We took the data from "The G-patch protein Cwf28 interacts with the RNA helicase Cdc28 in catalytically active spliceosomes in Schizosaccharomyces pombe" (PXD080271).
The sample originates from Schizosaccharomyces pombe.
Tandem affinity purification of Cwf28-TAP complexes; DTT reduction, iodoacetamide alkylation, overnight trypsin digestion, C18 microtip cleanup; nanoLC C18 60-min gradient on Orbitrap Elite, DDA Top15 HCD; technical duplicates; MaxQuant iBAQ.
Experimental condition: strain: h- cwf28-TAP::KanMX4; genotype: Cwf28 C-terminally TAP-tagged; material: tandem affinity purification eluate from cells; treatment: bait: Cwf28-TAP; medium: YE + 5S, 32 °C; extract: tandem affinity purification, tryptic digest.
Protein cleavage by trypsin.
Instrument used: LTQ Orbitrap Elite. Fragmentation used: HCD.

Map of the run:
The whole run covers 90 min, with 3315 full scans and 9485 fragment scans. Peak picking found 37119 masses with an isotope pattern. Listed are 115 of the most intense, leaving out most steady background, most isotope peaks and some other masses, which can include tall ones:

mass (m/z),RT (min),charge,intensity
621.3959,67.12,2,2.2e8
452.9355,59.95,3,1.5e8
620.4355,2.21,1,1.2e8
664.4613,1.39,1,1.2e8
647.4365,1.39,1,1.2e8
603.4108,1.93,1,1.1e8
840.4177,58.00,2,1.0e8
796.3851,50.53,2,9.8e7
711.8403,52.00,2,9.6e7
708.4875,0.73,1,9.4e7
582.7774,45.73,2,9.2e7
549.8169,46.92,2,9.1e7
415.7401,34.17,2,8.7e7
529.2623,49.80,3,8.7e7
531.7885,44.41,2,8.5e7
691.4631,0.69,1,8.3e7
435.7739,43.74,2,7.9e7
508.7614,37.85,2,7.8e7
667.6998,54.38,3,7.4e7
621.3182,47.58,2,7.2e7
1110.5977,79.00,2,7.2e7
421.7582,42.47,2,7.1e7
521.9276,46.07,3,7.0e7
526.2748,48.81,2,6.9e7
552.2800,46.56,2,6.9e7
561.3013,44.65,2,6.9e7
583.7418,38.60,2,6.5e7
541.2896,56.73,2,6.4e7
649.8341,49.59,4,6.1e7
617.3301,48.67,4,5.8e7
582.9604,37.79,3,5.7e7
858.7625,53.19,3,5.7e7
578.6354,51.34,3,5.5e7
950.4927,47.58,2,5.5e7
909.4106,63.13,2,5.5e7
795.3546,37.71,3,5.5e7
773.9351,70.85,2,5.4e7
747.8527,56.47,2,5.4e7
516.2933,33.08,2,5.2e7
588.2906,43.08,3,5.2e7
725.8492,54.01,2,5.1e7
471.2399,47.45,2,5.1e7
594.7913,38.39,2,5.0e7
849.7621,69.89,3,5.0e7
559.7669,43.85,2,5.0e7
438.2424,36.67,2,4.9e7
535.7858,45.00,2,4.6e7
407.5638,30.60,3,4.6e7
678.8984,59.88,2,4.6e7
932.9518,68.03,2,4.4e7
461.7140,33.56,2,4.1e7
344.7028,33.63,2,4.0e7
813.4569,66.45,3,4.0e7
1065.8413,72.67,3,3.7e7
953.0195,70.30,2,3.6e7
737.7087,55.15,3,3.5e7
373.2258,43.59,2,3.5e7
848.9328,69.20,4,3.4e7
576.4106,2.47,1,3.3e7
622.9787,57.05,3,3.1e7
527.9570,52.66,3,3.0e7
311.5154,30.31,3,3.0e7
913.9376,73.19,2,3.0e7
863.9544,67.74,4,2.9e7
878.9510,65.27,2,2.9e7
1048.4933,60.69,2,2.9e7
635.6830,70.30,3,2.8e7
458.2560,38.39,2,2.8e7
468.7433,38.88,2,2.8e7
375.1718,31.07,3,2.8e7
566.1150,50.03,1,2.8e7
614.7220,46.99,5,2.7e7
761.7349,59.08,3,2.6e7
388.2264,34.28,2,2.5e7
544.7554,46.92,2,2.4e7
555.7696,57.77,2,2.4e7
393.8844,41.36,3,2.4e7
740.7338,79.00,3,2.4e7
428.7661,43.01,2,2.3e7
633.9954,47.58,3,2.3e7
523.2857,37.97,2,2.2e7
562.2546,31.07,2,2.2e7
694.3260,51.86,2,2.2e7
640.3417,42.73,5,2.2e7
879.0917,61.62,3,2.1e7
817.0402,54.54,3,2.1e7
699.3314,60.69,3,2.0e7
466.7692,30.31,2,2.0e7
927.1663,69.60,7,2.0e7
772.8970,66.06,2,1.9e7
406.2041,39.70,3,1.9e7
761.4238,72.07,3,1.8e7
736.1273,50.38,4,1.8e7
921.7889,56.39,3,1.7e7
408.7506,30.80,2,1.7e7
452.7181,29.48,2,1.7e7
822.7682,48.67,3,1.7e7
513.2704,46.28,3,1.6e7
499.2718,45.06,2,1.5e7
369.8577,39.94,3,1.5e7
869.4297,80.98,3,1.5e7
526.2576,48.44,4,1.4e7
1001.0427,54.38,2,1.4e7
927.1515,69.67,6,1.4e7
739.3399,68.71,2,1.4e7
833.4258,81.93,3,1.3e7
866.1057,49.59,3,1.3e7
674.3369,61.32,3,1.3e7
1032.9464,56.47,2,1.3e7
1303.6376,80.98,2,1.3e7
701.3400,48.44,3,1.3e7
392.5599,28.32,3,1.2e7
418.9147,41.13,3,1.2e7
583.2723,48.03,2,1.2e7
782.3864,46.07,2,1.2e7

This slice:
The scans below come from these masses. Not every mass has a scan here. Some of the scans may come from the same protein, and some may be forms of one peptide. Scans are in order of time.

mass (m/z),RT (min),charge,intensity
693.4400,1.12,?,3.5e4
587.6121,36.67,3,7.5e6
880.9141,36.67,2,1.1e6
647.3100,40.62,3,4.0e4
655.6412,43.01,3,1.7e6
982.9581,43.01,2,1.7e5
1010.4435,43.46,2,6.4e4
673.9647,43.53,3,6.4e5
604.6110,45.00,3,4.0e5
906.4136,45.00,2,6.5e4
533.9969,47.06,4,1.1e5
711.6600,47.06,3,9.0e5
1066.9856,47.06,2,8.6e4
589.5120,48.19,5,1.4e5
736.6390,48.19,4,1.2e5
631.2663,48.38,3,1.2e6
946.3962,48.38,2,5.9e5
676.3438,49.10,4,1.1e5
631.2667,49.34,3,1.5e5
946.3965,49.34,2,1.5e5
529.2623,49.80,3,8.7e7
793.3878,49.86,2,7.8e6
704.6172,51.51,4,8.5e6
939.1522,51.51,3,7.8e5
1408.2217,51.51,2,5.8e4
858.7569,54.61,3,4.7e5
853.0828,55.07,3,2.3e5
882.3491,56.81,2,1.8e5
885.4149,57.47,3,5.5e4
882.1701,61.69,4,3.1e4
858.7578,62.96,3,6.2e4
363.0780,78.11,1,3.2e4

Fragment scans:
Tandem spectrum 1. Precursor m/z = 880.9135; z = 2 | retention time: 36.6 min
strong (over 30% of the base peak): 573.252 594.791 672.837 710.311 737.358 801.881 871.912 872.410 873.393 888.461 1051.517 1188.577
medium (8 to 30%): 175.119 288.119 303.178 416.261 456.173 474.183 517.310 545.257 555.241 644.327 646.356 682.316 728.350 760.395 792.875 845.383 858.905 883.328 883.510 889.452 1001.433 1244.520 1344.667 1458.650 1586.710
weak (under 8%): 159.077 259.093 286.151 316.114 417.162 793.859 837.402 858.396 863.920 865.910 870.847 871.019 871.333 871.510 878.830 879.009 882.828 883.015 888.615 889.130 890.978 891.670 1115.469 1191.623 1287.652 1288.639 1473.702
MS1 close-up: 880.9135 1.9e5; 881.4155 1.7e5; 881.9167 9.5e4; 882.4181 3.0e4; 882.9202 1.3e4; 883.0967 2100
Sequences that fit:
  SAEEGVHYQNETIQR (99%)
Peak labels: 159.077 -> b2 | 175.119 -> y1 | 259.093 -> internal EE | 286.151 -> y2-NH3 | 288.119 -> b3 | 303.178 -> y2 | 316.114 -> internal EEG | 416.261 -> y3 | 417.162 -> b4 | 456.173 -> b5-H2O | 474.183 -> b5 | 517.310 -> y4 | 545.257 -> a6 | 555.241 -> b6-H2O | 573.252 -> b6 | 594.791 -> y9²⁺ | 644.327 -> y10²⁺ | 646.356 -> y5 | 672.837 -> y11²⁺ | 682.316 -> a7 | 710.311 -> b7 | 728.350 -> y12-H2O²⁺ | 737.358 -> y12²⁺ | 760.395 -> y6 | 792.875 -> y13-H2O²⁺ | 793.859 -> b14²⁺ | 801.881 -> y13²⁺ | 837.402 -> y14²⁺ | 871.912 -> precursor-H2O²⁺ | 872.410 -> precursor-H2O²⁺ iso1 | 888.461 -> y7 | 1001.433 -> b9 | 1051.517 -> y8 | 1115.469 -> b10 | 1188.577 -> y9 | 1244.520 -> b11 | 1287.652 -> y10 | 1344.667 -> y11 | 1458.650 -> b13 | 1473.702 -> y12 | 1586.710 -> b14

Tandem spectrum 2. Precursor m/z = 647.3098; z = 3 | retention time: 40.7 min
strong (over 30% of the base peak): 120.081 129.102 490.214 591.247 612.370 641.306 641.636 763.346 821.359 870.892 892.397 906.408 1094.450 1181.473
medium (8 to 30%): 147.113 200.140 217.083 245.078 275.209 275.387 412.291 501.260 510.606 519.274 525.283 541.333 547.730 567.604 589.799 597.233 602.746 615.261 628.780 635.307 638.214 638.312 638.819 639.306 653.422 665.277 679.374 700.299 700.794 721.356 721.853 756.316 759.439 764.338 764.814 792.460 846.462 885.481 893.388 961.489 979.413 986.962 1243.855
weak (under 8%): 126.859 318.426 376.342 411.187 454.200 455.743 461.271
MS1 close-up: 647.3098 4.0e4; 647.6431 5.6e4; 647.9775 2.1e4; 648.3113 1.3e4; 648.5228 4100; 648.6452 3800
Sequences that fit:
  KAVLEAFSDSEDEDEKK (99%)
Peak labels: 120.081 -> Imm-F | 129.102 -> y1-H2O | 147.113 -> y1 | 200.140 -> b2 | 217.083 -> internal SE | 245.078 -> internal ED | 275.209 -> y2 | 412.291 -> b4 | 490.214 -> y8²⁺ | 501.260 -> y4-H2O | 519.274 -> y4 | 541.333 -> b5 | 547.730 -> y9²⁺ | 591.247 -> y10²⁺ | 612.370 -> b6 | 641.306 -> precursor-H2O³⁺ | 641.636 -> precursor-NH3³⁺ | 700.299 -> y12²⁺ | 700.794 -> y12²⁺ iso1 | 756.316 -> y13-NH3²⁺ | 759.439 -> b7 | 763.346 -> y6 | 764.814 -> y13²⁺ | 821.359 -> y14²⁺ | 846.462 -> b8 | 870.892 -> y15²⁺ | 892.397 -> y7 | 906.408 -> y16²⁺ | 961.489 -> b9 | 979.413 -> y8 | 1094.450 -> y9 | 1181.473 -> y10

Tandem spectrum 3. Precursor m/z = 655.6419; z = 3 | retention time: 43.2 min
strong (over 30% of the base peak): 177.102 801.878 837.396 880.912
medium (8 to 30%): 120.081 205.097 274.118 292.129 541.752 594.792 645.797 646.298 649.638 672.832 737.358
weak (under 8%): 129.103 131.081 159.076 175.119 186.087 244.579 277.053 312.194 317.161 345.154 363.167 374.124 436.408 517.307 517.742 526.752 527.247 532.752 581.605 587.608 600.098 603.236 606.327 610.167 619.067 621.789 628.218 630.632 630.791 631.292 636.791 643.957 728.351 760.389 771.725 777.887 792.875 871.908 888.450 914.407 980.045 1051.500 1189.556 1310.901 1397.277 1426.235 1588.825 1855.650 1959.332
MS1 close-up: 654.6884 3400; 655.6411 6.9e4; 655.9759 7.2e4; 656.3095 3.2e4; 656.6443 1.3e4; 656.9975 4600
Relative to scan 1, the neutral mass is about 204.09 Da heavier. Shared peaks include scan 1's y6, y7, y8, y9²⁺, y11²⁺, y12²⁺, y13²⁺ and y14²⁺. Moved by the same mass: that scan's b2 to 363.167 (b4 here), b7 to 914.407 (b9 here).
Sequences that fit:
  GFSAEEGVHYQNETIQR (99%)
Peak labels: 120.081 -> Imm-F | 131.081 -> internal SA-CO | 159.076 -> internal SA | 175.119 -> y1 | 177.102 -> a2 | 205.097 -> b2 | 274.118 -> b3-H2O | 292.129 -> b3 | 345.154 -> b4-H2O | 363.167 -> b4 | 517.307 -> y4 | 517.742 -> y8-NH3²⁺ | 587.608 -> y15³⁺ | 594.792 -> y9²⁺ | 603.236 -> b6-H2O | 649.638 -> precursor-H2O³⁺ | 672.832 -> y11²⁺ | 728.351 -> y12-H2O²⁺ | 737.358 -> y12²⁺ | 760.389 -> y6 | 792.875 -> y13-H2O²⁺ | 801.878 -> y13²⁺ | 837.396 -> y14²⁺ | 871.908 -> y15-H2O²⁺ | 880.912 -> y15²⁺ | 888.450 -> y7 | 914.407 -> b9 | 1051.500 -> y8

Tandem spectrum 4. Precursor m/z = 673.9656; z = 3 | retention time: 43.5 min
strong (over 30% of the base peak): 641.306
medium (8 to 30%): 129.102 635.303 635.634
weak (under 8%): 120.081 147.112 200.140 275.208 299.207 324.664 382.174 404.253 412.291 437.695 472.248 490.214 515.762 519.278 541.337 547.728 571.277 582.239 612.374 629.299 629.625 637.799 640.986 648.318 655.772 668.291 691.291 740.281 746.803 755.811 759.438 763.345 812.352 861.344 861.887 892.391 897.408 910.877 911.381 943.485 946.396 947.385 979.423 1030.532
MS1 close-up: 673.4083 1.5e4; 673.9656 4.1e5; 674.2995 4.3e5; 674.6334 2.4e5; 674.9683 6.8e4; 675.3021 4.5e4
Against scan 2, this peptide measures about 79.97 Da heavier. The peaks in common include scan 2's y1, y2, y4, y6, y7, y8, y8²⁺ and y9²⁺. Moved by the same mass, divided by the ion's charge: that scan's y12²⁺ to 740.281, y14²⁺ to 861.344, y15²⁺ to 910.877, y16²⁺ to 946.396.
Sequences that fit:
  KAVLEAFS[Phospho]DSEDEDEKK (99%)
Peak labels: 120.081 -> Imm-F | 129.102 -> y1-H2O | 147.112 -> y1 | 200.140 -> b2 | 275.208 -> y2 | 299.207 -> b3 | 324.664 -> y5²⁺ | 382.174 -> y6²⁺ | 404.253 -> y3 | 412.291 -> b4 | 437.695 -> y7-H2O²⁺ | 472.248 -> b9-H3PO4²⁺ | 490.214 -> y8²⁺ | 515.762 -> b10-H3PO4²⁺ | 519.278 -> y4 | 541.337 -> b5 | 547.728 -> y9²⁺ | 582.239 -> y10-H3PO4²⁺ | 612.374 -> b6 | 637.799 -> b12-H3PO4²⁺ | 641.306 -> precursor-H3PO4³⁺ | 648.318 -> y5 | 655.772 -> y11-H3PO4²⁺ | 668.291 -> precursor-NH3³⁺ | 691.291 -> y12-H3PO4²⁺ | 740.281 -> y12²⁺ | 755.811 -> y13-H3PO4²⁺ | 759.438 -> b7 | 763.345 -> y6 | 812.352 -> y14-H3PO4²⁺ | 861.344 -> y14²⁺ | 861.887 -> y15-H3PO4²⁺ | 892.391 -> y7 | 897.408 -> y16-H3PO4²⁺ | 910.877 -> y15²⁺ | 911.381 -> y15²⁺ iso1 | 943.485 -> b9-H3PO4 | 946.396 -> y16²⁺ | 979.423 -> y8

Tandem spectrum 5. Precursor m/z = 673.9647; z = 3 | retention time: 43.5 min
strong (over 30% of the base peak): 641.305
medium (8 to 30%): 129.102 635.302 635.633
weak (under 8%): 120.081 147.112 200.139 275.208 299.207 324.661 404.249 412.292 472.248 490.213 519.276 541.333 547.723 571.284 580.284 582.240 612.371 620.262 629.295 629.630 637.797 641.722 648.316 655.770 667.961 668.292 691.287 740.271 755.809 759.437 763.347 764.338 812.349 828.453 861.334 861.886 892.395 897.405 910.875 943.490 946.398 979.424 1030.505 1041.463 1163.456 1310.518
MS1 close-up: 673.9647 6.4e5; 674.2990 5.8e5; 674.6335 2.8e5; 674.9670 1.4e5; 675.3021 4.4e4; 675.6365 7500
Same precursor as scan 4 and at about the same time. Recurring here: that scan's y7, y8, y8²⁺, y9²⁺, y12²⁺, y14²⁺, y15²⁺ and y16²⁺.
Sequences that fit:
  KAVLEAFS[Phospho]DSEDEDEKK (99%)
Peak labels: 120.081 -> Imm-F | 129.102 -> y1-H2O | 147.112 -> y1 | 200.139 -> b2 | 275.208 -> y2 | 299.207 -> b3 | 324.661 -> y5²⁺ | 404.249 -> y3 | 412.292 -> b4 | 472.248 -> b9-H3PO4²⁺ | 490.213 -> y8²⁺ | 519.276 -> y4 | 541.333 -> b5 | 547.723 -> y9²⁺ | 580.284 -> b11-H3PO4²⁺ | 582.240 -> y10-H3PO4²⁺ | 612.371 -> b6 | 620.262 -> b11-H2O²⁺ | 637.797 -> b12-H3PO4²⁺ | 641.305 -> precursor-H3PO4³⁺ | 648.316 -> y5 | 655.770 -> y11-H3PO4²⁺ | 667.961 -> precursor-H2O³⁺ | 668.292 -> precursor-NH3³⁺ | 691.287 -> y12-H3PO4²⁺ | 740.271 -> y12²⁺ | 755.809 -> y13-H3PO4²⁺ | 759.437 -> b7 | 763.347 -> y6 | 812.349 -> y14-H3PO4²⁺ | 828.453 -> b8-H3PO4 | 861.334 -> y14²⁺ | 861.886 -> y15-H3PO4²⁺ | 892.395 -> y7 | 897.405 -> y16-H3PO4²⁺ | 910.875 -> y15²⁺ | 943.490 -> b9-H3PO4 | 946.398 -> y16²⁺ | 979.424 -> y8 | 1041.463 -> b9 | 1163.456 -> y10-H3PO4

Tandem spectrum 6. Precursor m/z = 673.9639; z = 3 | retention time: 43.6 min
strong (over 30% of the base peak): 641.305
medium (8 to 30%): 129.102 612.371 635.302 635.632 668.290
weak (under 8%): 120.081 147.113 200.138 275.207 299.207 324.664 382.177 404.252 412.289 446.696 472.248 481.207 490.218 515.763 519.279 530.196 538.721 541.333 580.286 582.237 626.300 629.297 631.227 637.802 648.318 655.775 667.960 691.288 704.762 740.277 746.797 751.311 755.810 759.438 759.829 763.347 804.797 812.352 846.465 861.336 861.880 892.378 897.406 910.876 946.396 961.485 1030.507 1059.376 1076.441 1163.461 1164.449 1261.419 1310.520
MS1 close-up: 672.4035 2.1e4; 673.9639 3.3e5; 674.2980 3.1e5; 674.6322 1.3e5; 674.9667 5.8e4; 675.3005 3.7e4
Same precursor as scan 5 and at about the same time. A modification may sit on another residue here, which would move the fragments between the two sites. Shared peaks include scan 5's y5, y5²⁺, y6, y7, y12²⁺, y14²⁺, y15²⁺ and y16²⁺.
Sequences that fit:
  KAVLEAFSDS[Phospho]EDEDEKK (99%)
Peak labels: 120.081 -> Imm-F | 129.102 -> y1-H2O | 147.113 -> y1 | 200.138 -> b2 | 275.207 -> y2 | 299.207 -> b3 | 324.664 -> y5²⁺ | 382.177 -> y6²⁺ | 404.252 -> y3 | 412.289 -> b4 | 446.696 -> y7²⁺ | 472.248 -> b9-H2O²⁺ | 481.207 -> y8-H3PO4²⁺ | 515.763 -> b10-H3PO4²⁺ | 519.279 -> y4 | 530.196 -> y8²⁺ | 538.721 -> y9-H3PO4²⁺ | 541.333 -> b5 | 580.286 -> b11-H3PO4²⁺ | 582.237 -> y10-H3PO4²⁺ | 612.371 -> b6 | 631.227 -> y10²⁺ | 637.802 -> b12-H3PO4²⁺ | 641.305 -> precursor-H3PO4³⁺ | 648.318 -> y5 | 655.775 -> y11-H3PO4²⁺ | 667.960 -> precursor-H2O³⁺ | 668.290 -> precursor-NH3³⁺ | 691.288 -> y12-H3PO4²⁺ | 704.762 -> y11²⁺ | 740.277 -> y12²⁺ | 751.311 -> b13²⁺ | 755.810 -> y13-H3PO4²⁺ | 759.438 -> b7 | 759.829 -> b14-H3PO4²⁺ | 763.347 -> y6 | 804.797 -> y13²⁺ | 812.352 -> y14-H3PO4²⁺ | 846.465 -> b8 | 861.336 -> y14²⁺ | 861.880 -> y15-H3PO4²⁺ | 892.378 -> y7 | 897.406 -> y16-H3PO4²⁺ | 910.876 -> y15²⁺ | 946.396 -> y16²⁺ | 961.485 -> b9 | 1030.507 -> b10-H3PO4 | 1059.376 -> y8 | 1076.441 -> y9-H3PO4 | 1163.461 -> y10-H3PO4 | 1310.520 -> y11-H3PO4

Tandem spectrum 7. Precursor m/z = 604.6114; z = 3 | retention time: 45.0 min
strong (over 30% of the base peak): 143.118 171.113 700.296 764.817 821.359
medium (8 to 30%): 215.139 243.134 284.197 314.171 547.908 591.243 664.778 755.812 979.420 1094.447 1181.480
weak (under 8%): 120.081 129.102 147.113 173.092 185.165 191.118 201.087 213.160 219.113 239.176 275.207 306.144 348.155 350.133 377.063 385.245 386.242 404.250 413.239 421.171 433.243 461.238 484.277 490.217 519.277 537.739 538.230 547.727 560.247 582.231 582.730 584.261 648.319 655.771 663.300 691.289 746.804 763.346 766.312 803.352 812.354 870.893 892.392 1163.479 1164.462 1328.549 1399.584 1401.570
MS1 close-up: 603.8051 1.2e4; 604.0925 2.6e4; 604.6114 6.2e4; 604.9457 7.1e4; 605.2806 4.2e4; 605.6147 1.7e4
Against scan 2, this peptide measures about 128.10 Da lighter. The peaks in common include scan 2's y9, y9²⁺, y10, y10²⁺, y12²⁺, y13²⁺, y14²⁺ and y15²⁺. Shifted by that mass: that scan's b4 to 284.197 (b3 here), b5 to 413.239 (b4 here), b6 to 484.277 (b5 here).
Sequences that fit:
  AVLEAFSDSEDEDEKK (99%)
Peak labels: 120.081 -> Imm-F | 129.102 -> y1-H2O | 143.118 -> a2 | 147.113 -> y1 | 171.113 -> b2 | 173.092 -> internal EA-CO | 185.165 -> internal VL-CO | 191.118 -> internal AF-CO | 201.087 -> internal EA | 213.160 -> internal VL | 215.139 -> internal LE-CO | 219.113 -> internal AF | 243.134 -> internal LE | 275.207 -> y2 | 284.197 -> b3 | 306.144 -> internal AFS | 314.171 -> internal LEA | 348.155 -> internal EAF | 350.133 -> internal FSD | 385.245 -> a4 | 386.242 -> y3-H2O | 404.250 -> y3 | 413.239 -> b4 | 421.171 -> internal AFSD | 461.238 -> internal LEAF | 484.277 -> b5 | 490.217 -> y8²⁺ | 519.277 -> y4 | 547.727 -> y9²⁺ | 547.908 -> y14³⁺ | 582.730 -> y10-NH3²⁺ | 591.243 -> y10²⁺ | 648.319 -> y5 | 655.771 -> y11-H2O²⁺ | 664.778 -> y11²⁺ | 691.289 -> y12-H2O²⁺ | 700.296 -> y12²⁺ | 755.812 -> y13-H2O²⁺ | 763.346 -> y6 | 764.817 -> y13²⁺ | 812.354 -> y14-H2O²⁺ | 821.359 -> y14²⁺ | 870.893 -> y15²⁺ | 892.392 -> y7 | 979.420 -> y8 | 1094.447 -> y9 | 1163.479 -> y10-H2O | 1164.462 -> y10-NH3 | 1181.480 -> y10 | 1328.549 -> y11 | 1399.584 -> y12

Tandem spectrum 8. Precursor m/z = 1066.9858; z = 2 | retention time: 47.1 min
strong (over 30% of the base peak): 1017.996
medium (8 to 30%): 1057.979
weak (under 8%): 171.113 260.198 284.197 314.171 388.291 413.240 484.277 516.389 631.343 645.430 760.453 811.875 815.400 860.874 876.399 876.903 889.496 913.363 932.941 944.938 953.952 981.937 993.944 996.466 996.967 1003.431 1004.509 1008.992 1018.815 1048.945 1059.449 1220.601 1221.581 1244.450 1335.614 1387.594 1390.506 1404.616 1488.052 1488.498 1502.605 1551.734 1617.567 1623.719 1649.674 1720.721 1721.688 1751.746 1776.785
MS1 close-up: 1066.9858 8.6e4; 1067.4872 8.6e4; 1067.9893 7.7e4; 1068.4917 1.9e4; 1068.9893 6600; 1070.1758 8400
Compared with scan 7, the neutral mass is about 321.14 Da heavier. Recurring here: that scan's b2, b3, b4 and b5. Moved by the same mass, divided by the ion's charge: scan 7's y10 to 1502.605 (y12 here), y11 to 1649.674 (y13 here), y12 to 1720.721 (y14 here), y12²⁺ to 860.874 (y14²⁺ here), y14²⁺ to 981.937 (y16²⁺ here).
Sequences that fit:
  AVLEAFS[Phospho]DSEDEDEKKLK (98%)
Peak labels: 171.113 -> b2 | 260.198 -> y2 | 284.197 -> b3 | 314.171 -> internal LEA | 388.291 -> y3 | 413.240 -> b4 | 484.277 -> b5 | 516.389 -> y4 | 631.343 -> b6 | 645.430 -> y5 | 760.453 -> y6 | 811.875 -> y14-H3PO4²⁺ | 815.400 -> b8-H3PO4 | 860.874 -> y14²⁺ | 876.399 -> y15-H3PO4²⁺ | 876.903 -> y15-H3PO4²⁺ iso1 | 889.496 -> y7 | 913.363 -> b8 | 932.941 -> y16-H3PO4²⁺ | 944.938 -> b17-H3PO4²⁺ | 981.937 -> y16²⁺ | 993.944 -> b17²⁺ | 1004.509 -> y8 | 1017.996 -> precursor-H3PO4²⁺ | 1057.979 -> precursor-H2O²⁺ | 1220.601 -> y10 | 1244.450 -> b11 | 1335.614 -> y11 | 1502.605 -> y12 | 1551.734 -> y13-H3PO4 | 1617.567 -> b14 | 1649.674 -> y13 | 1720.721 -> y14

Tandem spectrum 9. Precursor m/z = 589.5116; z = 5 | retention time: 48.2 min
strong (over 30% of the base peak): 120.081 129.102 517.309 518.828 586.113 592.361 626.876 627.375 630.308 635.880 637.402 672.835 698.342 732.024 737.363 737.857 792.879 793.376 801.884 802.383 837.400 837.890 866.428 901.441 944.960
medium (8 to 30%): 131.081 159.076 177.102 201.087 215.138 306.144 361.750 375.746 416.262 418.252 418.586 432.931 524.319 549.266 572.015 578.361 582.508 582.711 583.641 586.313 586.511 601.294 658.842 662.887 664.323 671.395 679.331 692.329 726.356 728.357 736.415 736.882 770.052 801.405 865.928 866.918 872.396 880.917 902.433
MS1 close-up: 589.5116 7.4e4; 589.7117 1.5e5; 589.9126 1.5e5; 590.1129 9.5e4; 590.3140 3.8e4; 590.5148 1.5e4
Compared with scan 3, this peptide measures about 978.62 Da heavier. The peaks in common include scan 3's y4, y11²⁺, y12²⁺, y13²⁺, y14²⁺ and y15²⁺.
Sequences that fit:
  KLKGPQLITGFSAEEGVHYQNETIQR (90%)
Peak labels: 120.081 -> Imm-F | 131.081 -> internal TG-CO | 159.076 -> internal TG | 201.087 -> internal AE | 215.138 -> internal IT | 306.144 -> internal TGF | 416.262 -> y3 | 517.309 -> y4 | 518.828 -> b10²⁺ | 586.113 -> precursor-NH3⁵⁺ | 586.313 -> precursor-NH3⁵⁺ iso1 | 586.511 -> precursor-NH3⁵⁺ iso2 | 592.361 -> b11²⁺ | 626.876 -> b12-H2O²⁺ | 627.375 -> b12-NH3²⁺ | 635.880 -> b12²⁺ | 662.887 -> b13-NH3²⁺ | 664.323 -> y11-NH3²⁺ | 671.395 -> b13²⁺ | 672.835 -> y11²⁺ | 728.357 -> y12-H2O²⁺ | 737.363 -> y12²⁺ | 792.879 -> y13-H2O²⁺ | 793.376 -> y13-NH3²⁺ | 801.884 -> y13²⁺ | 802.383 -> y13²⁺ iso1 | 837.400 -> y14²⁺ | 872.396 -> y15-NH3²⁺ | 880.917 -> y15²⁺ | 901.441 -> y24³⁺

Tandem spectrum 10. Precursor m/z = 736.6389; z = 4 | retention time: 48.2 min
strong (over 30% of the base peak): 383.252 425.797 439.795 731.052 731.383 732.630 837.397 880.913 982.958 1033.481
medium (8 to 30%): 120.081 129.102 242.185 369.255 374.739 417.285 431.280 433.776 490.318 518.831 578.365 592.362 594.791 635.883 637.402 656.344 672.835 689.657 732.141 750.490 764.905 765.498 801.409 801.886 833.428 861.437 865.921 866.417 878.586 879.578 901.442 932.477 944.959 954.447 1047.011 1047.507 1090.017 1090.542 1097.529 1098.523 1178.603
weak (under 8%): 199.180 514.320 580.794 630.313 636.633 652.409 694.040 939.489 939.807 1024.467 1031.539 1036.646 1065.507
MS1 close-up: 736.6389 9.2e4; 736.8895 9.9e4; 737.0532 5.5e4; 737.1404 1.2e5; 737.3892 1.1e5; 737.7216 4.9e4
The same neutral mass as scan 9, at another charge and at about the same time. The peaks in common include scan 9's b10²⁺, b11²⁺, b12²⁺, y11²⁺, y13²⁺, y14²⁺ and y15²⁺.
Sequences that fit:
  KLKGPQLITGFSAEEGVHYQNETIQR (90%)
Peak labels: 120.081 -> Imm-F | 242.185 -> b2 | 374.739 -> b7-NH3²⁺ | 383.252 -> b7²⁺ | 431.280 -> b8-NH3²⁺ | 439.795 -> b8²⁺ | 490.318 -> b9²⁺ | 518.831 -> b10²⁺ | 592.362 -> b11²⁺ | 594.791 -> y9²⁺ | 635.883 -> b12²⁺ | 636.633 -> y16³⁺ | 652.409 -> b6 | 672.835 -> y11²⁺ | 732.141 -> precursor-H2O⁴⁺ | 765.498 -> b7 | 801.886 -> y13²⁺ | 837.397 -> y14²⁺ | 878.586 -> b8 | 880.913 -> y15²⁺ | 954.447 -> y16²⁺ | 982.958 -> y17²⁺ | 1024.467 -> y18-H2O²⁺ | 1033.481 -> y18²⁺ | 1036.646 -> b10 | 1090.017 -> y19²⁺

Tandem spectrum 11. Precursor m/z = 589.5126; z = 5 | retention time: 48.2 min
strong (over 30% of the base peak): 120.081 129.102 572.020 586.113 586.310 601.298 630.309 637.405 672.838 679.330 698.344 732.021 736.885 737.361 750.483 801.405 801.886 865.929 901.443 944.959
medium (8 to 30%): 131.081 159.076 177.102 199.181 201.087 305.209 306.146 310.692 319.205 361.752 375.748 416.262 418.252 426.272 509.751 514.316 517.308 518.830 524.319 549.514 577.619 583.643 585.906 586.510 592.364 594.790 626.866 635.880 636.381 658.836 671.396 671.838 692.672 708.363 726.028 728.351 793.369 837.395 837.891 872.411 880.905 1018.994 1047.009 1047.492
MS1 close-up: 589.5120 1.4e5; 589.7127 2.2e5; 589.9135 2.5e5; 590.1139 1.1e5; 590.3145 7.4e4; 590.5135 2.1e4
The same neutral mass and time as scan 9, whose y3, y4, y11²⁺, y12²⁺, y13²⁺, y14²⁺, y15²⁺ and y24³⁺ recur. So this is probably the same peptide, although on its own this scan gives no match.
Sequences that fit: not identified

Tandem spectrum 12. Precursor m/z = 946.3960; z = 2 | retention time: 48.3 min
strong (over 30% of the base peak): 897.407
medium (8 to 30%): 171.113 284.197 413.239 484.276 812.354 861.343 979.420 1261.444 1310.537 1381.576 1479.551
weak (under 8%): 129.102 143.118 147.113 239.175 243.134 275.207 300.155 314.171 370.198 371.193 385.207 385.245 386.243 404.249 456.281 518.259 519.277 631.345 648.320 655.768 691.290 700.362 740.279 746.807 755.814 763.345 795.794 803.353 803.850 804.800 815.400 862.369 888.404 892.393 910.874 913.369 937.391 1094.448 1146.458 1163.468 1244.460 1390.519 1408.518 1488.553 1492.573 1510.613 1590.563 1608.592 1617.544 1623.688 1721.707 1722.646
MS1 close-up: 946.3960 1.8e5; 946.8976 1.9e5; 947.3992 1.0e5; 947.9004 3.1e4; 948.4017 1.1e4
Against scan 7, the neutral mass is about 79.97 Da heavier. The peaks in common include that scan's y2, y3, y4, y5, y6, y7, y8 and y9. Moved by the same mass, divided by the ion's charge: scan 7's y10 to 1261.444, y11 to 1408.518, y12 to 1479.551, y12²⁺ to 740.279, y13²⁺ to 804.800.
Sequences that fit:
  AVLEAFS[Phospho]DSEDEDEKK (99%)
Peak labels: 129.102 -> y1-H2O | 143.118 -> a2 | 147.113 -> y1 | 171.113 -> b2 | 243.134 -> internal LE | 275.207 -> y2 | 284.197 -> b3 | 314.171 -> internal LEA | 385.245 -> a4 | 386.243 -> y3-H2O | 404.249 -> y3 | 413.239 -> b4 | 456.281 -> a5 | 484.276 -> b5 | 519.277 -> y4 | 631.345 -> b6 | 648.320 -> y5 | 655.768 -> y11-H3PO4²⁺ | 691.290 -> y12-H3PO4²⁺ | 700.362 -> b7-H3PO4 | 740.279 -> y12²⁺ | 755.814 -> y13-H3PO4²⁺ | 763.345 -> y6 | 795.794 -> y13-H2O²⁺ | 804.800 -> y13²⁺ | 812.354 -> y14-H3PO4²⁺ | 815.400 -> b8-H3PO4 | 861.343 -> y14²⁺ | 892.393 -> y7 | 897.407 -> precursor-H3PO4²⁺ | 910.874 -> y15²⁺ | 913.369 -> b8 | 937.391 -> precursor-H2O²⁺ | 979.420 -> y8 | 1094.448 -> y9 | 1163.468 -> y10-H3PO4 | 1244.460 -> b11 | 1261.444 -> y10 | 1310.537 -> y11-H3PO4 | 1381.576 -> y12-H3PO4 | 1408.518 -> y11 | 1479.551 -> y12 | 1488.553 -> b13 | 1510.613 -> y13-H3PO4 | 1608.592 -> y13 | 1623.688 -> y14-H3PO4

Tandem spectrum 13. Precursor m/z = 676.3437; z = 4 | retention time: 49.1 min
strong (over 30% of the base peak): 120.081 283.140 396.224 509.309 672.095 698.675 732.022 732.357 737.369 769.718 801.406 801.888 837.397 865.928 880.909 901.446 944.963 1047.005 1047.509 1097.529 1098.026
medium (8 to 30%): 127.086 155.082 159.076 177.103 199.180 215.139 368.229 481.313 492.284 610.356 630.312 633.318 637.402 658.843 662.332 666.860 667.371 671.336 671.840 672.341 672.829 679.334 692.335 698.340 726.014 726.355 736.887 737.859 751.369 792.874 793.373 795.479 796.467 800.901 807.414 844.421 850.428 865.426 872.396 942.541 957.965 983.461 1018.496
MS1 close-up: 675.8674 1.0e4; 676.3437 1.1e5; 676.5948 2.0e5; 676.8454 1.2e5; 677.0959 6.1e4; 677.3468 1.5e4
Sequences that fit: unassigned

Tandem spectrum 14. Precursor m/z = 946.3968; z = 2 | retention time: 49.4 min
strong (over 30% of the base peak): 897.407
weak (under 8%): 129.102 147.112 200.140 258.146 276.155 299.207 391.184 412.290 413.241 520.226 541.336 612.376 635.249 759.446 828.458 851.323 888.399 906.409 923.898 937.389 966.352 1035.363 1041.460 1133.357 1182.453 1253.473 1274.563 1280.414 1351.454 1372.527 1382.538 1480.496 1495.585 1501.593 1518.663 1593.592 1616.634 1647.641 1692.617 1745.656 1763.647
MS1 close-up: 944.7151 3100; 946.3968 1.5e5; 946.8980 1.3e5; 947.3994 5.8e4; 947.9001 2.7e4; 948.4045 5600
Relative to scan 6, the neutral mass is about 128.09 Da lighter. Recurring here: that scan's b2, b3, b4, b5, b6, b7 and y1. Shifted by that mass: scan 6's y3 to 276.155 (y2 here), y4 to 391.184 (y3 here), y5 to 520.226 (y4 here), y6 to 635.249 (y5 here).
Sequences that fit:
  KAVLEAFS[Phospho]DSEDEDEK (99%)
Peak labels: 129.102 -> y1-H2O | 147.112 -> y1 | 200.140 -> b2 | 258.146 -> y2-H2O | 276.155 -> y2 | 299.207 -> b3 | 391.184 -> y3 | 412.290 -> b4 | 413.241 -> internal AVLE | 520.226 -> y4 | 541.336 -> b5 | 612.376 -> b6 | 635.249 -> y5 | 759.446 -> b7 | 828.458 -> b8-H3PO4 | 851.323 -> y7 | 897.407 -> precursor-H3PO4²⁺ | 937.389 -> precursor-H2O²⁺ | 966.352 -> y8 | 1035.363 -> y9-H3PO4 | 1041.460 -> b9 | 1133.357 -> y9 | 1182.453 -> y10-H3PO4 | 1253.473 -> y11-H3PO4 | 1280.414 -> y10 | 1351.454 -> y11 | 1382.538 -> y12-H3PO4 | 1480.496 -> y12 | 1495.585 -> y13-H3PO4 | 1501.593 -> b13 | 1518.663 -> b14-H3PO4 | 1593.592 -> y13 | 1616.634 -> b14 | 1745.656 -> b15

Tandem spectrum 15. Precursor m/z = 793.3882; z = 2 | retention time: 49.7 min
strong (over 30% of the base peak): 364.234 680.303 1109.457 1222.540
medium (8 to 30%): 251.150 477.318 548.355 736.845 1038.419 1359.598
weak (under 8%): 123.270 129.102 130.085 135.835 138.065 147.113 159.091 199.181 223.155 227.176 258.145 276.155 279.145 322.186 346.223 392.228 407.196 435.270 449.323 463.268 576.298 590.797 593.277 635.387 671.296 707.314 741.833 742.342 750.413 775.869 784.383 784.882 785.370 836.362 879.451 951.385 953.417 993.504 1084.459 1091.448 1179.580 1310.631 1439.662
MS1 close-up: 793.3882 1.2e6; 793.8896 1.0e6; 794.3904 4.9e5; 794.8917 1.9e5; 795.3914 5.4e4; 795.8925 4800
Sequences that fit:
  IIHIASDENWMEK (99%)
Peak labels: 129.102 -> y1-H2O | 130.085 -> y1-NH3 | 147.113 -> y1 | 159.091 -> Imm-W | 199.181 -> a2 | 223.155 -> internal IH-CO | 227.176 -> b2 | 251.150 -> internal IH | 258.145 -> y2-H2O | 276.155 -> y2 | 322.186 -> internal HIA | 346.223 -> b3-H2O | 364.234 -> b3 | 407.196 -> y3 | 435.270 -> internal IHIA | 449.323 -> a4 | 477.318 -> b4 | 548.355 -> b5 | 593.277 -> y4 | 635.387 -> b6 | 671.296 -> y11-H2O²⁺ | 680.303 -> y11²⁺ | 707.314 -> y5 | 736.845 -> y12²⁺ | 750.413 -> b7 | 784.383 -> precursor-H2O²⁺ | 784.882 -> precursor-H2O²⁺ iso1 | 836.362 -> y6 | 879.451 -> b8 | 951.385 -> y7 | 993.504 -> b9 | 1038.419 -> y8 | 1091.448 -> y9-H2O | 1109.457 -> y9 | 1179.580 -> b10 | 1222.540 -> y10 | 1359.598 -> y11 | 1439.662 -> b12

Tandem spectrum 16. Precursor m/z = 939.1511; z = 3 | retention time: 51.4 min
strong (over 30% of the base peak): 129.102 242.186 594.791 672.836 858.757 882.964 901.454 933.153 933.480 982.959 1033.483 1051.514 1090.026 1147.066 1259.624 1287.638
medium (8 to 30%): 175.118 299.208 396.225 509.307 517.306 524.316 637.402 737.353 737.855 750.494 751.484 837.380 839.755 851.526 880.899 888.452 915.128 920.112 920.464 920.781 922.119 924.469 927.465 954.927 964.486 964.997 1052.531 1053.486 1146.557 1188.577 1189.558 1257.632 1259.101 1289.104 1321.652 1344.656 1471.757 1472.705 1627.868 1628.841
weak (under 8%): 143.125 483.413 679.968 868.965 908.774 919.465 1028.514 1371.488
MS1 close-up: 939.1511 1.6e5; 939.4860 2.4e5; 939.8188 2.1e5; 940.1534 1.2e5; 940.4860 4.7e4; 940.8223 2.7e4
Compared with scan 9, the neutral mass is about 128.09 Da lighter. The peaks in common include scan 9's y4, y11²⁺, y12²⁺, y15²⁺ and y24³⁺.
Sequences that fit:
  LKGPQLITGFSAEEGVHYQNETIQR (99%)
Peak labels: 175.118 -> y1 | 242.186 -> b2 | 299.208 -> b3 | 396.225 -> internal GPQL | 517.306 -> y4 | 524.316 -> b5 | 594.791 -> y9²⁺ | 637.402 -> b6 | 672.836 -> y11²⁺ | 737.353 -> y12²⁺ | 737.855 -> y12²⁺ iso1 | 750.494 -> b7 | 851.526 -> b8 | 858.757 -> y23³⁺ | 880.899 -> y15²⁺ | 882.964 -> b17²⁺ | 888.452 -> y7 | 901.454 -> y24³⁺ | 933.153 -> precursor-H2O³⁺ | 933.480 -> precursor-NH3³⁺ | 964.486 -> b18²⁺ | 982.959 -> y17²⁺ | 1028.514 -> b19²⁺ | 1033.483 -> y18²⁺ | 1051.514 -> y8 | 1090.026 -> y19²⁺ | 1146.557 -> y20²⁺ | 1147.066 -> y20²⁺ iso1 | 1188.577 -> y9 | 1259.101 -> y22²⁺ | 1287.638 -> y10 | 1344.656 -> y11 | 1471.757 -> b14 | 1627.868 -> b16

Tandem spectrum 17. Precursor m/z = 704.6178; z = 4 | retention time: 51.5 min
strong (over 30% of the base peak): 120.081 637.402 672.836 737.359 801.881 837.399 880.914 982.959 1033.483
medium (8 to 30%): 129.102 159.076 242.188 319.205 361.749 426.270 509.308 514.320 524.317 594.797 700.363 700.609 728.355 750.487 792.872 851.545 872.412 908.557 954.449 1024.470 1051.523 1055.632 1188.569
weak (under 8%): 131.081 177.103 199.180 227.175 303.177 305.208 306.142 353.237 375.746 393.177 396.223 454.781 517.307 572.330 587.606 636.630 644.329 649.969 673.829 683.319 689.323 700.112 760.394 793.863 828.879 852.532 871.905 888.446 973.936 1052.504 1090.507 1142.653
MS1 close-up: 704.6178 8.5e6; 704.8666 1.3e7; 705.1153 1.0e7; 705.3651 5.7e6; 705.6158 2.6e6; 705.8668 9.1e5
Same neutral mass as scan 16, in a different charge state and at about the same time. The peaks in common include that scan's y8, y9, y9²⁺, y11²⁺, y12²⁺, y15²⁺, y17²⁺ and y18²⁺.
Sequences that fit:
  LKGPQLITGFSAEEGVHYQNETIQR (99%)
Peak labels: 120.081 -> Imm-F | 131.081 -> internal TG-CO | 159.076 -> internal TG | 199.180 -> internal LI-CO | 227.175 -> internal LI | 242.188 -> b2 | 303.177 -> y2 | 306.142 -> internal TGF | 319.205 -> b6²⁺ | 375.746 -> b7²⁺ | 393.177 -> internal TGFS | 396.223 -> internal GPQL | 426.270 -> b8²⁺ | 454.781 -> b9²⁺ | 517.307 -> y4 | 524.317 -> b5 | 587.606 -> y15³⁺ | 594.797 -> y9²⁺ | 636.630 -> y16³⁺ | 637.402 -> b6 | 644.329 -> y10²⁺ | 672.836 -> y11²⁺ | 689.323 -> y18³⁺ | 700.112 -> precursor-H2O⁴⁺ | 700.363 -> precursor-NH3⁴⁺ | 700.609 -> precursor-NH3⁴⁺ iso1 | 728.355 -> y12-H2O²⁺ | 737.359 -> y12²⁺ | 750.487 -> b7 | 760.394 -> y6 | 792.872 -> y13-H2O²⁺ | 801.881 -> y13²⁺ | 828.879 -> y14-NH3²⁺ | 837.399 -> y14²⁺ | 851.545 -> b8 | 871.905 -> y15-H2O²⁺ | 872.412 -> y15-NH3²⁺ | 880.914 -> y15²⁺ | 888.446 -> y7 | 908.557 -> b9 | 954.449 -> y16²⁺ | 982.959 -> y17²⁺ | 1024.470 -> y18-H2O²⁺ | 1033.483 -> y18²⁺ | 1051.523 -> y8 | 1055.632 -> b10 | 1142.653 -> b11 | 1188.569 -> y9

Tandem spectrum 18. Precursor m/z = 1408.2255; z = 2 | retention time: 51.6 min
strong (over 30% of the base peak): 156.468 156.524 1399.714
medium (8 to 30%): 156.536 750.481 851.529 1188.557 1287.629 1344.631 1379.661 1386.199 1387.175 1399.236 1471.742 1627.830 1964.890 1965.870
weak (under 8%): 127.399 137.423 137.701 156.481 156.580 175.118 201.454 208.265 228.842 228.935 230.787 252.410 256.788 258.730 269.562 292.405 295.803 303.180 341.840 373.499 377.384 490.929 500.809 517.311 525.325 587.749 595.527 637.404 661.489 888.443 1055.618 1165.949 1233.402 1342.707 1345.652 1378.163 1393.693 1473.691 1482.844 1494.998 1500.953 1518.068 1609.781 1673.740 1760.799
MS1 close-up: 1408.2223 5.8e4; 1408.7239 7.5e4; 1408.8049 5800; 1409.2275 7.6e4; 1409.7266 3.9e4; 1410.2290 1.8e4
The same neutral mass as scan 16, at another charge and at about the same time. The peaks in common include that scan's b8, b14, y1, y4, y7, y9, y10 and y11.
Sequences that fit:
  LKGPQLITGFSAEEGVHYQNETIQR (90%)
Peak labels: 175.118 -> y1 | 303.180 -> y2 | 517.311 -> y4 | 637.404 -> b6 | 750.481 -> b7 | 851.529 -> b8 | 888.443 -> y7 | 1055.618 -> b10 | 1188.557 -> y9 | 1287.629 -> y10 | 1342.707 -> b13 | 1344.631 -> y11 | 1399.714 -> precursor-NH3²⁺ | 1471.742 -> b14 | 1473.691 -> y12 | 1627.830 -> b16 | 1760.799 -> y15 | 1964.890 -> y17

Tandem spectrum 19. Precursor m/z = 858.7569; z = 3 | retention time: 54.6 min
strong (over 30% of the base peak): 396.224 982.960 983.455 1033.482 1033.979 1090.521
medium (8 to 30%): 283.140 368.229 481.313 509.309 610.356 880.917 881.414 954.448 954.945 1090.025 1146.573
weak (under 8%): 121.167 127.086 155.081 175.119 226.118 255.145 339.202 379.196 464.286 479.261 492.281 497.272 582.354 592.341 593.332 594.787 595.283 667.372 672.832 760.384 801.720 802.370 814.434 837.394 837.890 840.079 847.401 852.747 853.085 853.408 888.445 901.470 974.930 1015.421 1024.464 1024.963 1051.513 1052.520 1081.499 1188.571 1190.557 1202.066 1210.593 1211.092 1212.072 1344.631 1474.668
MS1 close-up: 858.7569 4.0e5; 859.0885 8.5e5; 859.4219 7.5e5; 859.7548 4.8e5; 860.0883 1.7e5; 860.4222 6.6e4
Compared with scan 16, the neutral mass is about 241.18 Da lighter. Shared peaks include that scan's y9, y9²⁺, y11²⁺, y15²⁺, y17²⁺, y18²⁺, y19²⁺ and y20²⁺. Moved by the same mass: scan 16's b5 to 283.140 (b3 here), b6 to 396.224 (b4 here), b7 to 509.309 (b5 here), b8 to 610.356 (b6 here).
Sequences that fit:
  GPQLITGFSAEEGVHYQNETIQR (99%)
Peak labels: 127.086 -> a2 | 155.081 -> b2 | 175.119 -> y1 | 226.118 -> internal PQ | 255.145 -> a3 | 283.140 -> b3 | 339.202 -> internal PQL | 368.229 -> a4 | 379.196 -> b4-NH3 | 396.224 -> b4 | 481.313 -> a5 | 492.281 -> b5-NH3 | 509.309 -> b5 | 592.341 -> b6-H2O | 593.332 -> b6-NH3 | 594.787 -> y9²⁺ | 595.283 -> y9²⁺ iso1 | 610.356 -> b6 | 667.372 -> b7 | 672.832 -> y11²⁺ | 760.384 -> y6 | 814.434 -> b8 | 837.394 -> y14²⁺ | 837.890 -> y14²⁺ iso1 | 852.747 -> precursor-H2O³⁺ | 853.085 -> precursor-NH3³⁺ | 880.917 -> y15²⁺ | 881.414 -> y15²⁺ iso1 | 888.445 -> y7 | 901.470 -> b9 | 954.448 -> y16²⁺ | 954.945 -> y16²⁺ iso1 | 982.960 -> y17²⁺ | 983.455 -> y17²⁺ iso1 | 1024.464 -> y18-H2O²⁺ | 1024.963 -> y18-NH3²⁺ | 1033.482 -> y18²⁺ | 1033.979 -> y18²⁺ iso1 | 1051.513 -> y8 | 1052.520 -> y8 iso1 | 1081.499 -> y19-NH3²⁺ | 1090.025 -> y19²⁺ | 1090.521 -> y19²⁺ iso1 | 1146.573 -> y20²⁺ | 1188.571 -> y9 | 1202.066 -> y21-NH3²⁺ | 1210.593 -> y21²⁺ | 1211.092 -> y21²⁺ iso1

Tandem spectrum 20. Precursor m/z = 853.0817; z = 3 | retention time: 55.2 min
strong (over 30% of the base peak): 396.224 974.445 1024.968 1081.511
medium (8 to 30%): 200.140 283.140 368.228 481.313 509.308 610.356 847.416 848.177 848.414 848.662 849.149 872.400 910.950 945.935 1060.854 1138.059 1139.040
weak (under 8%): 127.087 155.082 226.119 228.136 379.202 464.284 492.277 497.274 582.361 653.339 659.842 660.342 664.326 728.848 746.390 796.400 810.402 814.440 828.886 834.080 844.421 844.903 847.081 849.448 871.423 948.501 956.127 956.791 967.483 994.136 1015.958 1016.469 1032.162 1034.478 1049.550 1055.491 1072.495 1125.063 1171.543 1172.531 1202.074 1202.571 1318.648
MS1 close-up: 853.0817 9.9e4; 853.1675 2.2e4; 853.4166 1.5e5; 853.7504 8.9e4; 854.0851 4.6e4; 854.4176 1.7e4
Sequences that fit:
  GPQLITGFSAEEGVHYQN[Ammonia-loss]ETIQR (30%)
  GPQLITGFSAEEGVHYQNETIQ[Ammonia-loss]R (20%)
  GPQLITGFSAEEGVHYQ[Ammonia-loss]NETIQR (20%)
  other (30%)
The site of the modification is ambiguous.
Peak labels under the best match: 127.087 -> a2 | 155.082 -> b2 | 226.119 -> internal PQ | 283.140 -> b3 | 368.228 -> a4 | 379.202 -> b4-NH3 | 396.224 -> b4 | 481.313 -> a5 | 492.277 -> b5-NH3 | 509.308 -> b5 | 582.361 -> a6 | 610.356 -> b6 | 664.326 -> y11²⁺ | 728.848 -> y12²⁺ | 814.440 -> b8 | 828.886 -> y14²⁺ | 834.080 -> y22³⁺ | 847.081 -> precursor-H2O³⁺ | 847.416 -> precursor-NH3³⁺ | 871.423 -> y7 | 872.400 -> y15²⁺ | 945.935 -> y16²⁺ | 974.445 -> y17²⁺ | 1015.958 -> y18-H2O²⁺ | 1024.968 -> y18²⁺ | 1072.495 -> y19-H2O²⁺ | 1081.511 -> y19²⁺ | 1138.059 -> y20²⁺ | 1171.543 -> y9 | 1202.074 -> y21²⁺ | 1202.571 -> y21²⁺ iso1

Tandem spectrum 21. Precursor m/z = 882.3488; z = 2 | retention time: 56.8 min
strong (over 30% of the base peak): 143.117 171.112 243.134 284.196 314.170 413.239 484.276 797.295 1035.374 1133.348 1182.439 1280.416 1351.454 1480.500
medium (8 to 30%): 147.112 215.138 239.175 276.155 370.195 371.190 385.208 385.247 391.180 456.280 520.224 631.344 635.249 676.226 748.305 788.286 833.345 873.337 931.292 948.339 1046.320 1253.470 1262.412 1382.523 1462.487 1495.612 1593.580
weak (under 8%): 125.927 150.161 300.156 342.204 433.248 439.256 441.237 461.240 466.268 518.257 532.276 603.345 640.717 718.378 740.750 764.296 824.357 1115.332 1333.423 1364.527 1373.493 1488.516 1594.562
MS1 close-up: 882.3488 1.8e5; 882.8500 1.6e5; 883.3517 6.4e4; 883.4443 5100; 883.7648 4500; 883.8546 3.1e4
Relative to scan 12, this peptide measures about 128.09 Da lighter. Shared peaks include scan 12's b2, b3, b4, b5, b6 and y1. Shifted by that mass: scan 12's y3 to 276.155 (y2 here), y4 to 391.180 (y3 here), y5 to 520.224 (y4 here), y6 to 635.249 (y5 here), y7 to 764.296 (y6 here).
Sequences that fit:
  AVLEAFSDS[Phospho]EDEDEK (98%)
Peak labels: 143.117 -> a2 | 147.112 -> y1 | 171.112 -> b2 | 215.138 -> internal LE-CO | 243.134 -> internal LE | 276.155 -> y2 | 284.196 -> b3 | 314.170 -> internal LEA | 342.204 -> internal VLE | 385.247 -> a4 | 391.180 -> y3 | 413.239 -> b4 | 456.280 -> a5 | 461.240 -> internal LEAF | 466.268 -> b5-H2O | 484.276 -> b5 | 520.224 -> y4 | 603.345 -> a6 | 631.344 -> b6 | 635.249 -> y5 | 640.717 -> y10²⁺ | 676.226 -> y11²⁺ | 718.378 -> b7 | 740.750 -> y12²⁺ | 748.305 -> y13-H3PO4²⁺ | 764.296 -> y6 | 788.286 -> y13-H2O²⁺ | 797.295 -> y13²⁺ | 873.337 -> precursor-H2O²⁺ | 931.292 -> y7 | 948.339 -> y8-H3PO4 | 1035.374 -> y9-H3PO4 | 1046.320 -> y8 | 1115.332 -> y9-H2O | 1133.348 -> y9 | 1182.439 -> y10-H3PO4 | 1253.470 -> y11-H3PO4 | 1262.412 -> y10-H2O | 1280.416 -> y10 | 1351.454 -> y11 | 1382.523 -> y12-H3PO4 | 1462.487 -> y12-H2O | 1480.500 -> y12 | 1495.612 -> y13-H3PO4 | 1593.580 -> y13

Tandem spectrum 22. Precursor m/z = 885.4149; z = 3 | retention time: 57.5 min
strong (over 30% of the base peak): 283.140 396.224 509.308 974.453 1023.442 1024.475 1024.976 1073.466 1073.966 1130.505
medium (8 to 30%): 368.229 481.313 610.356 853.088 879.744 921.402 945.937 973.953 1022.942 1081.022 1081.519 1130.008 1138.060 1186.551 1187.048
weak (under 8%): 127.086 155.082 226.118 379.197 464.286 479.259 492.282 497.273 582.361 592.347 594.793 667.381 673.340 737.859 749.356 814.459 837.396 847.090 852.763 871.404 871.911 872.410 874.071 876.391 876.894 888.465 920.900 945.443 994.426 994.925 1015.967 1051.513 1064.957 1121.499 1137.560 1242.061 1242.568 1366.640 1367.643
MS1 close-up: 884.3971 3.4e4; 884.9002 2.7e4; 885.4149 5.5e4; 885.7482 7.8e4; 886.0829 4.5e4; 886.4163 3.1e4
Against scan 19, the neutral mass is about 79.97 Da heavier. Recurring here: that scan's b3, b4, b5, b6, b7, y8, y9²⁺ and y14²⁺. Shifted by that mass, divided by the ion's charge: scan 19's y15²⁺ to 920.900, y16²⁺ to 994.426, y17²⁺ to 1022.942, y18²⁺ to 1073.466, y19²⁺ to 1130.008.
Sequences that fit:
  GPQLITGFS[Phospho]AEEGVHYQNETIQR (95%)
Peak labels: 127.086 -> a2 | 155.082 -> b2 | 226.118 -> internal PQ | 283.140 -> b3 | 368.229 -> a4 | 379.197 -> b4-NH3 | 396.224 -> b4 | 481.313 -> a5 | 492.282 -> b5-NH3 | 509.308 -> b5 | 582.361 -> a6 | 592.347 -> b6-H2O | 594.793 -> y9²⁺ | 610.356 -> b6 | 667.381 -> b7 | 837.396 -> y14²⁺ | 852.763 -> precursor-H3PO4³⁺ | 871.911 -> y15-H3PO4²⁺ | 872.410 -> y15-H3PO4²⁺ iso1 | 879.744 -> precursor-NH3³⁺ | 920.900 -> y15²⁺ | 921.402 -> y15²⁺ iso1 | 945.443 -> y16-H3PO4²⁺ | 945.937 -> y16-H3PO4²⁺ iso1 | 973.953 -> y17-H3PO4²⁺ | 974.453 -> y17-H3PO4²⁺ iso1 | 994.426 -> y16²⁺ | 994.925 -> y16²⁺ iso1 | 1022.942 -> y17²⁺ | 1023.442 -> y17²⁺ iso1 | 1024.475 -> y18-H3PO4²⁺ | 1024.976 -> y18-H3PO4²⁺ iso1 | 1051.513 -> y8 | 1064.957 -> y18-NH3²⁺ | 1073.466 -> y18²⁺ | 1073.966 -> y18²⁺ iso1 | 1081.022 -> y19-H3PO4²⁺ | 1081.519 -> y19-H3PO4²⁺ iso1 | 1121.499 -> y19-NH3²⁺ | 1130.008 -> y19²⁺ | 1130.505 -> y19²⁺ iso1 | 1137.560 -> y20-H3PO4²⁺ | 1138.060 -> y20-H3PO4²⁺ iso1 | 1186.551 -> y20²⁺ | 1187.048 -> y20²⁺ iso1 | 1242.061 -> y21-NH3²⁺ | 1242.568 -> y21-NH3²⁺ iso1

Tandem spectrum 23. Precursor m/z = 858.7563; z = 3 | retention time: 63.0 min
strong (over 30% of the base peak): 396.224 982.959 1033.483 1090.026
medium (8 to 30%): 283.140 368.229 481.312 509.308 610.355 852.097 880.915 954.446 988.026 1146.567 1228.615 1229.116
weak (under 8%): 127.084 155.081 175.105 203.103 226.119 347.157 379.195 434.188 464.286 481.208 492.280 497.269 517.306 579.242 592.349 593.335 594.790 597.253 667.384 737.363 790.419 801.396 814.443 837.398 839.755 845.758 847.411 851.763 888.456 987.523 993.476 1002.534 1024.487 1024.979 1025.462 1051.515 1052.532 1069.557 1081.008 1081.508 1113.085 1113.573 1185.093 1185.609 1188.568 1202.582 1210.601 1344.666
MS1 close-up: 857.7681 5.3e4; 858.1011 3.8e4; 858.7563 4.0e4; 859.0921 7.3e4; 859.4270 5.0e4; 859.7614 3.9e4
Same precursor as scan 19, but 8 min later. Recurring here: that scan's y14²⁺, y15²⁺, y16²⁺, y17²⁺, y18²⁺, y19²⁺, y20²⁺ and y21²⁺.
Sequences that fit:
  GPQLITGFSAEEGVHYQNETIQR (99%)
Peak labels: 127.084 -> a2 | 155.081 -> b2 | 226.119 -> internal PQ | 283.140 -> b3 | 368.229 -> a4 | 379.195 -> b4-NH3 | 396.224 -> b4 | 481.312 -> a5 | 492.280 -> b5-NH3 | 509.308 -> b5 | 517.306 -> y4 | 592.349 -> b6-H2O | 593.335 -> b6-NH3 | 594.790 -> y9²⁺ | 610.355 -> b6 | 667.384 -> b7 | 737.363 -> y12²⁺ | 814.443 -> b8 | 837.398 -> y14²⁺ | 839.755 -> y22³⁺ | 880.915 -> y15²⁺ | 888.456 -> y7 | 954.446 -> y16²⁺ | 982.959 -> y17²⁺ | 1024.487 -> y18-H2O²⁺ | 1024.979 -> y18-NH3²⁺ | 1033.483 -> y18²⁺ | 1051.515 -> y8 | 1081.508 -> y19-NH3²⁺ | 1090.026 -> y19²⁺ | 1146.567 -> y20²⁺ | 1188.568 -> y9 | 1210.601 -> y21²⁺ | 1344.666 -> y11

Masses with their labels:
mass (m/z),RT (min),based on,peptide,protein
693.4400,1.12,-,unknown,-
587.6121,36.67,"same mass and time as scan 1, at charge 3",SAEEGVHYQNETIQR,cwf28
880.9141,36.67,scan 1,SAEEGVHYQNETIQR,cwf28
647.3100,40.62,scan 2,KAVLEAFSDSEDEDEKK,cwf28
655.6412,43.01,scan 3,GFSAEEGVHYQNETIQR,cwf28
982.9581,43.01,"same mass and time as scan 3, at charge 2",GFSAEEGVHYQNETIQR,cwf28
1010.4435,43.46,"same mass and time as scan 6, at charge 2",KAVLEAFSDS[Phospho]EDEDEKK,cwf28
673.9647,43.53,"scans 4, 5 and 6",KAVLEAFS[Phospho]DSEDEDEKK,cwf28
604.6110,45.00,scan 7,AVLEAFSDSEDEDEKK,cwf28
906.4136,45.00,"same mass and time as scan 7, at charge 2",AVLEAFSDSEDEDEKK,cwf28
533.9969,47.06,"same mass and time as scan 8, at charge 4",AVLEAFS[Phospho]DSEDEDEKKLK,cwf28
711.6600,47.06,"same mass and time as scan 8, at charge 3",AVLEAFS[Phospho]DSEDEDEKKLK,cwf28
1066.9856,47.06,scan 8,AVLEAFS[Phospho]DSEDEDEKKLK,cwf28
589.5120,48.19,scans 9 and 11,KLKGPQLITGFSAEEGVHYQNETIQR,cwf28
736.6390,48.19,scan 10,KLKGPQLITGFSAEEGVHYQNETIQR,cwf28
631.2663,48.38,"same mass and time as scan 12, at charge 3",AVLEAFS[Phospho]DSEDEDEKK,cwf28
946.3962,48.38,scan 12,AVLEAFS[Phospho]DSEDEDEKK,cwf28
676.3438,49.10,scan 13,unknown,-
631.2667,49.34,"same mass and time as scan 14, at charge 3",KAVLEAFS[Phospho]DSEDEDEK,cwf28
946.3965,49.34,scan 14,KAVLEAFS[Phospho]DSEDEDEK,cwf28
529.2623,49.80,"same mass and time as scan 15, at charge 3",IIHIASDENWMEK,cwf28
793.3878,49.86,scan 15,IIHIASDENWMEK,cwf28
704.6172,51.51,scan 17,LKGPQLITGFSAEEGVHYQNETIQR,cwf28
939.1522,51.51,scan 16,LKGPQLITGFSAEEGVHYQNETIQR,cwf28
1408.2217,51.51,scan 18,LKGPQLITGFSAEEGVHYQNETIQR,cwf28
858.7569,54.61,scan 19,GPQLITGFSAEEGVHYQNETIQR,cwf28
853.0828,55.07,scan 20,GPQLITGFSAEEGVHYQN[Ammonia-loss]ETIQR (only a guess),"cwf28, if the peptide is right"
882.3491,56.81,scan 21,AVLEAFSDS[Phospho]EDEDEK,cwf28
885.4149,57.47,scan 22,GPQLITGFS[Phospho]AEEGVHYQNETIQR,cwf28
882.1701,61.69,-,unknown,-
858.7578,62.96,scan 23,GPQLITGFSAEEGVHYQNETIQR,cwf28
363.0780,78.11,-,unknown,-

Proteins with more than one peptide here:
- Scans 1, 2, 3, 4, 5, 6, 7, 8, 9, 10, 12, 14, 15, 16, 17, 18, 19, 21, 22 and 23: 11 peptides of Pre-mRNA-splicing factor cwf28 (cwf28, O43031). These scans cover residues 4-45 and 55-67 of its 381 residues. Scan 20 may belong here too.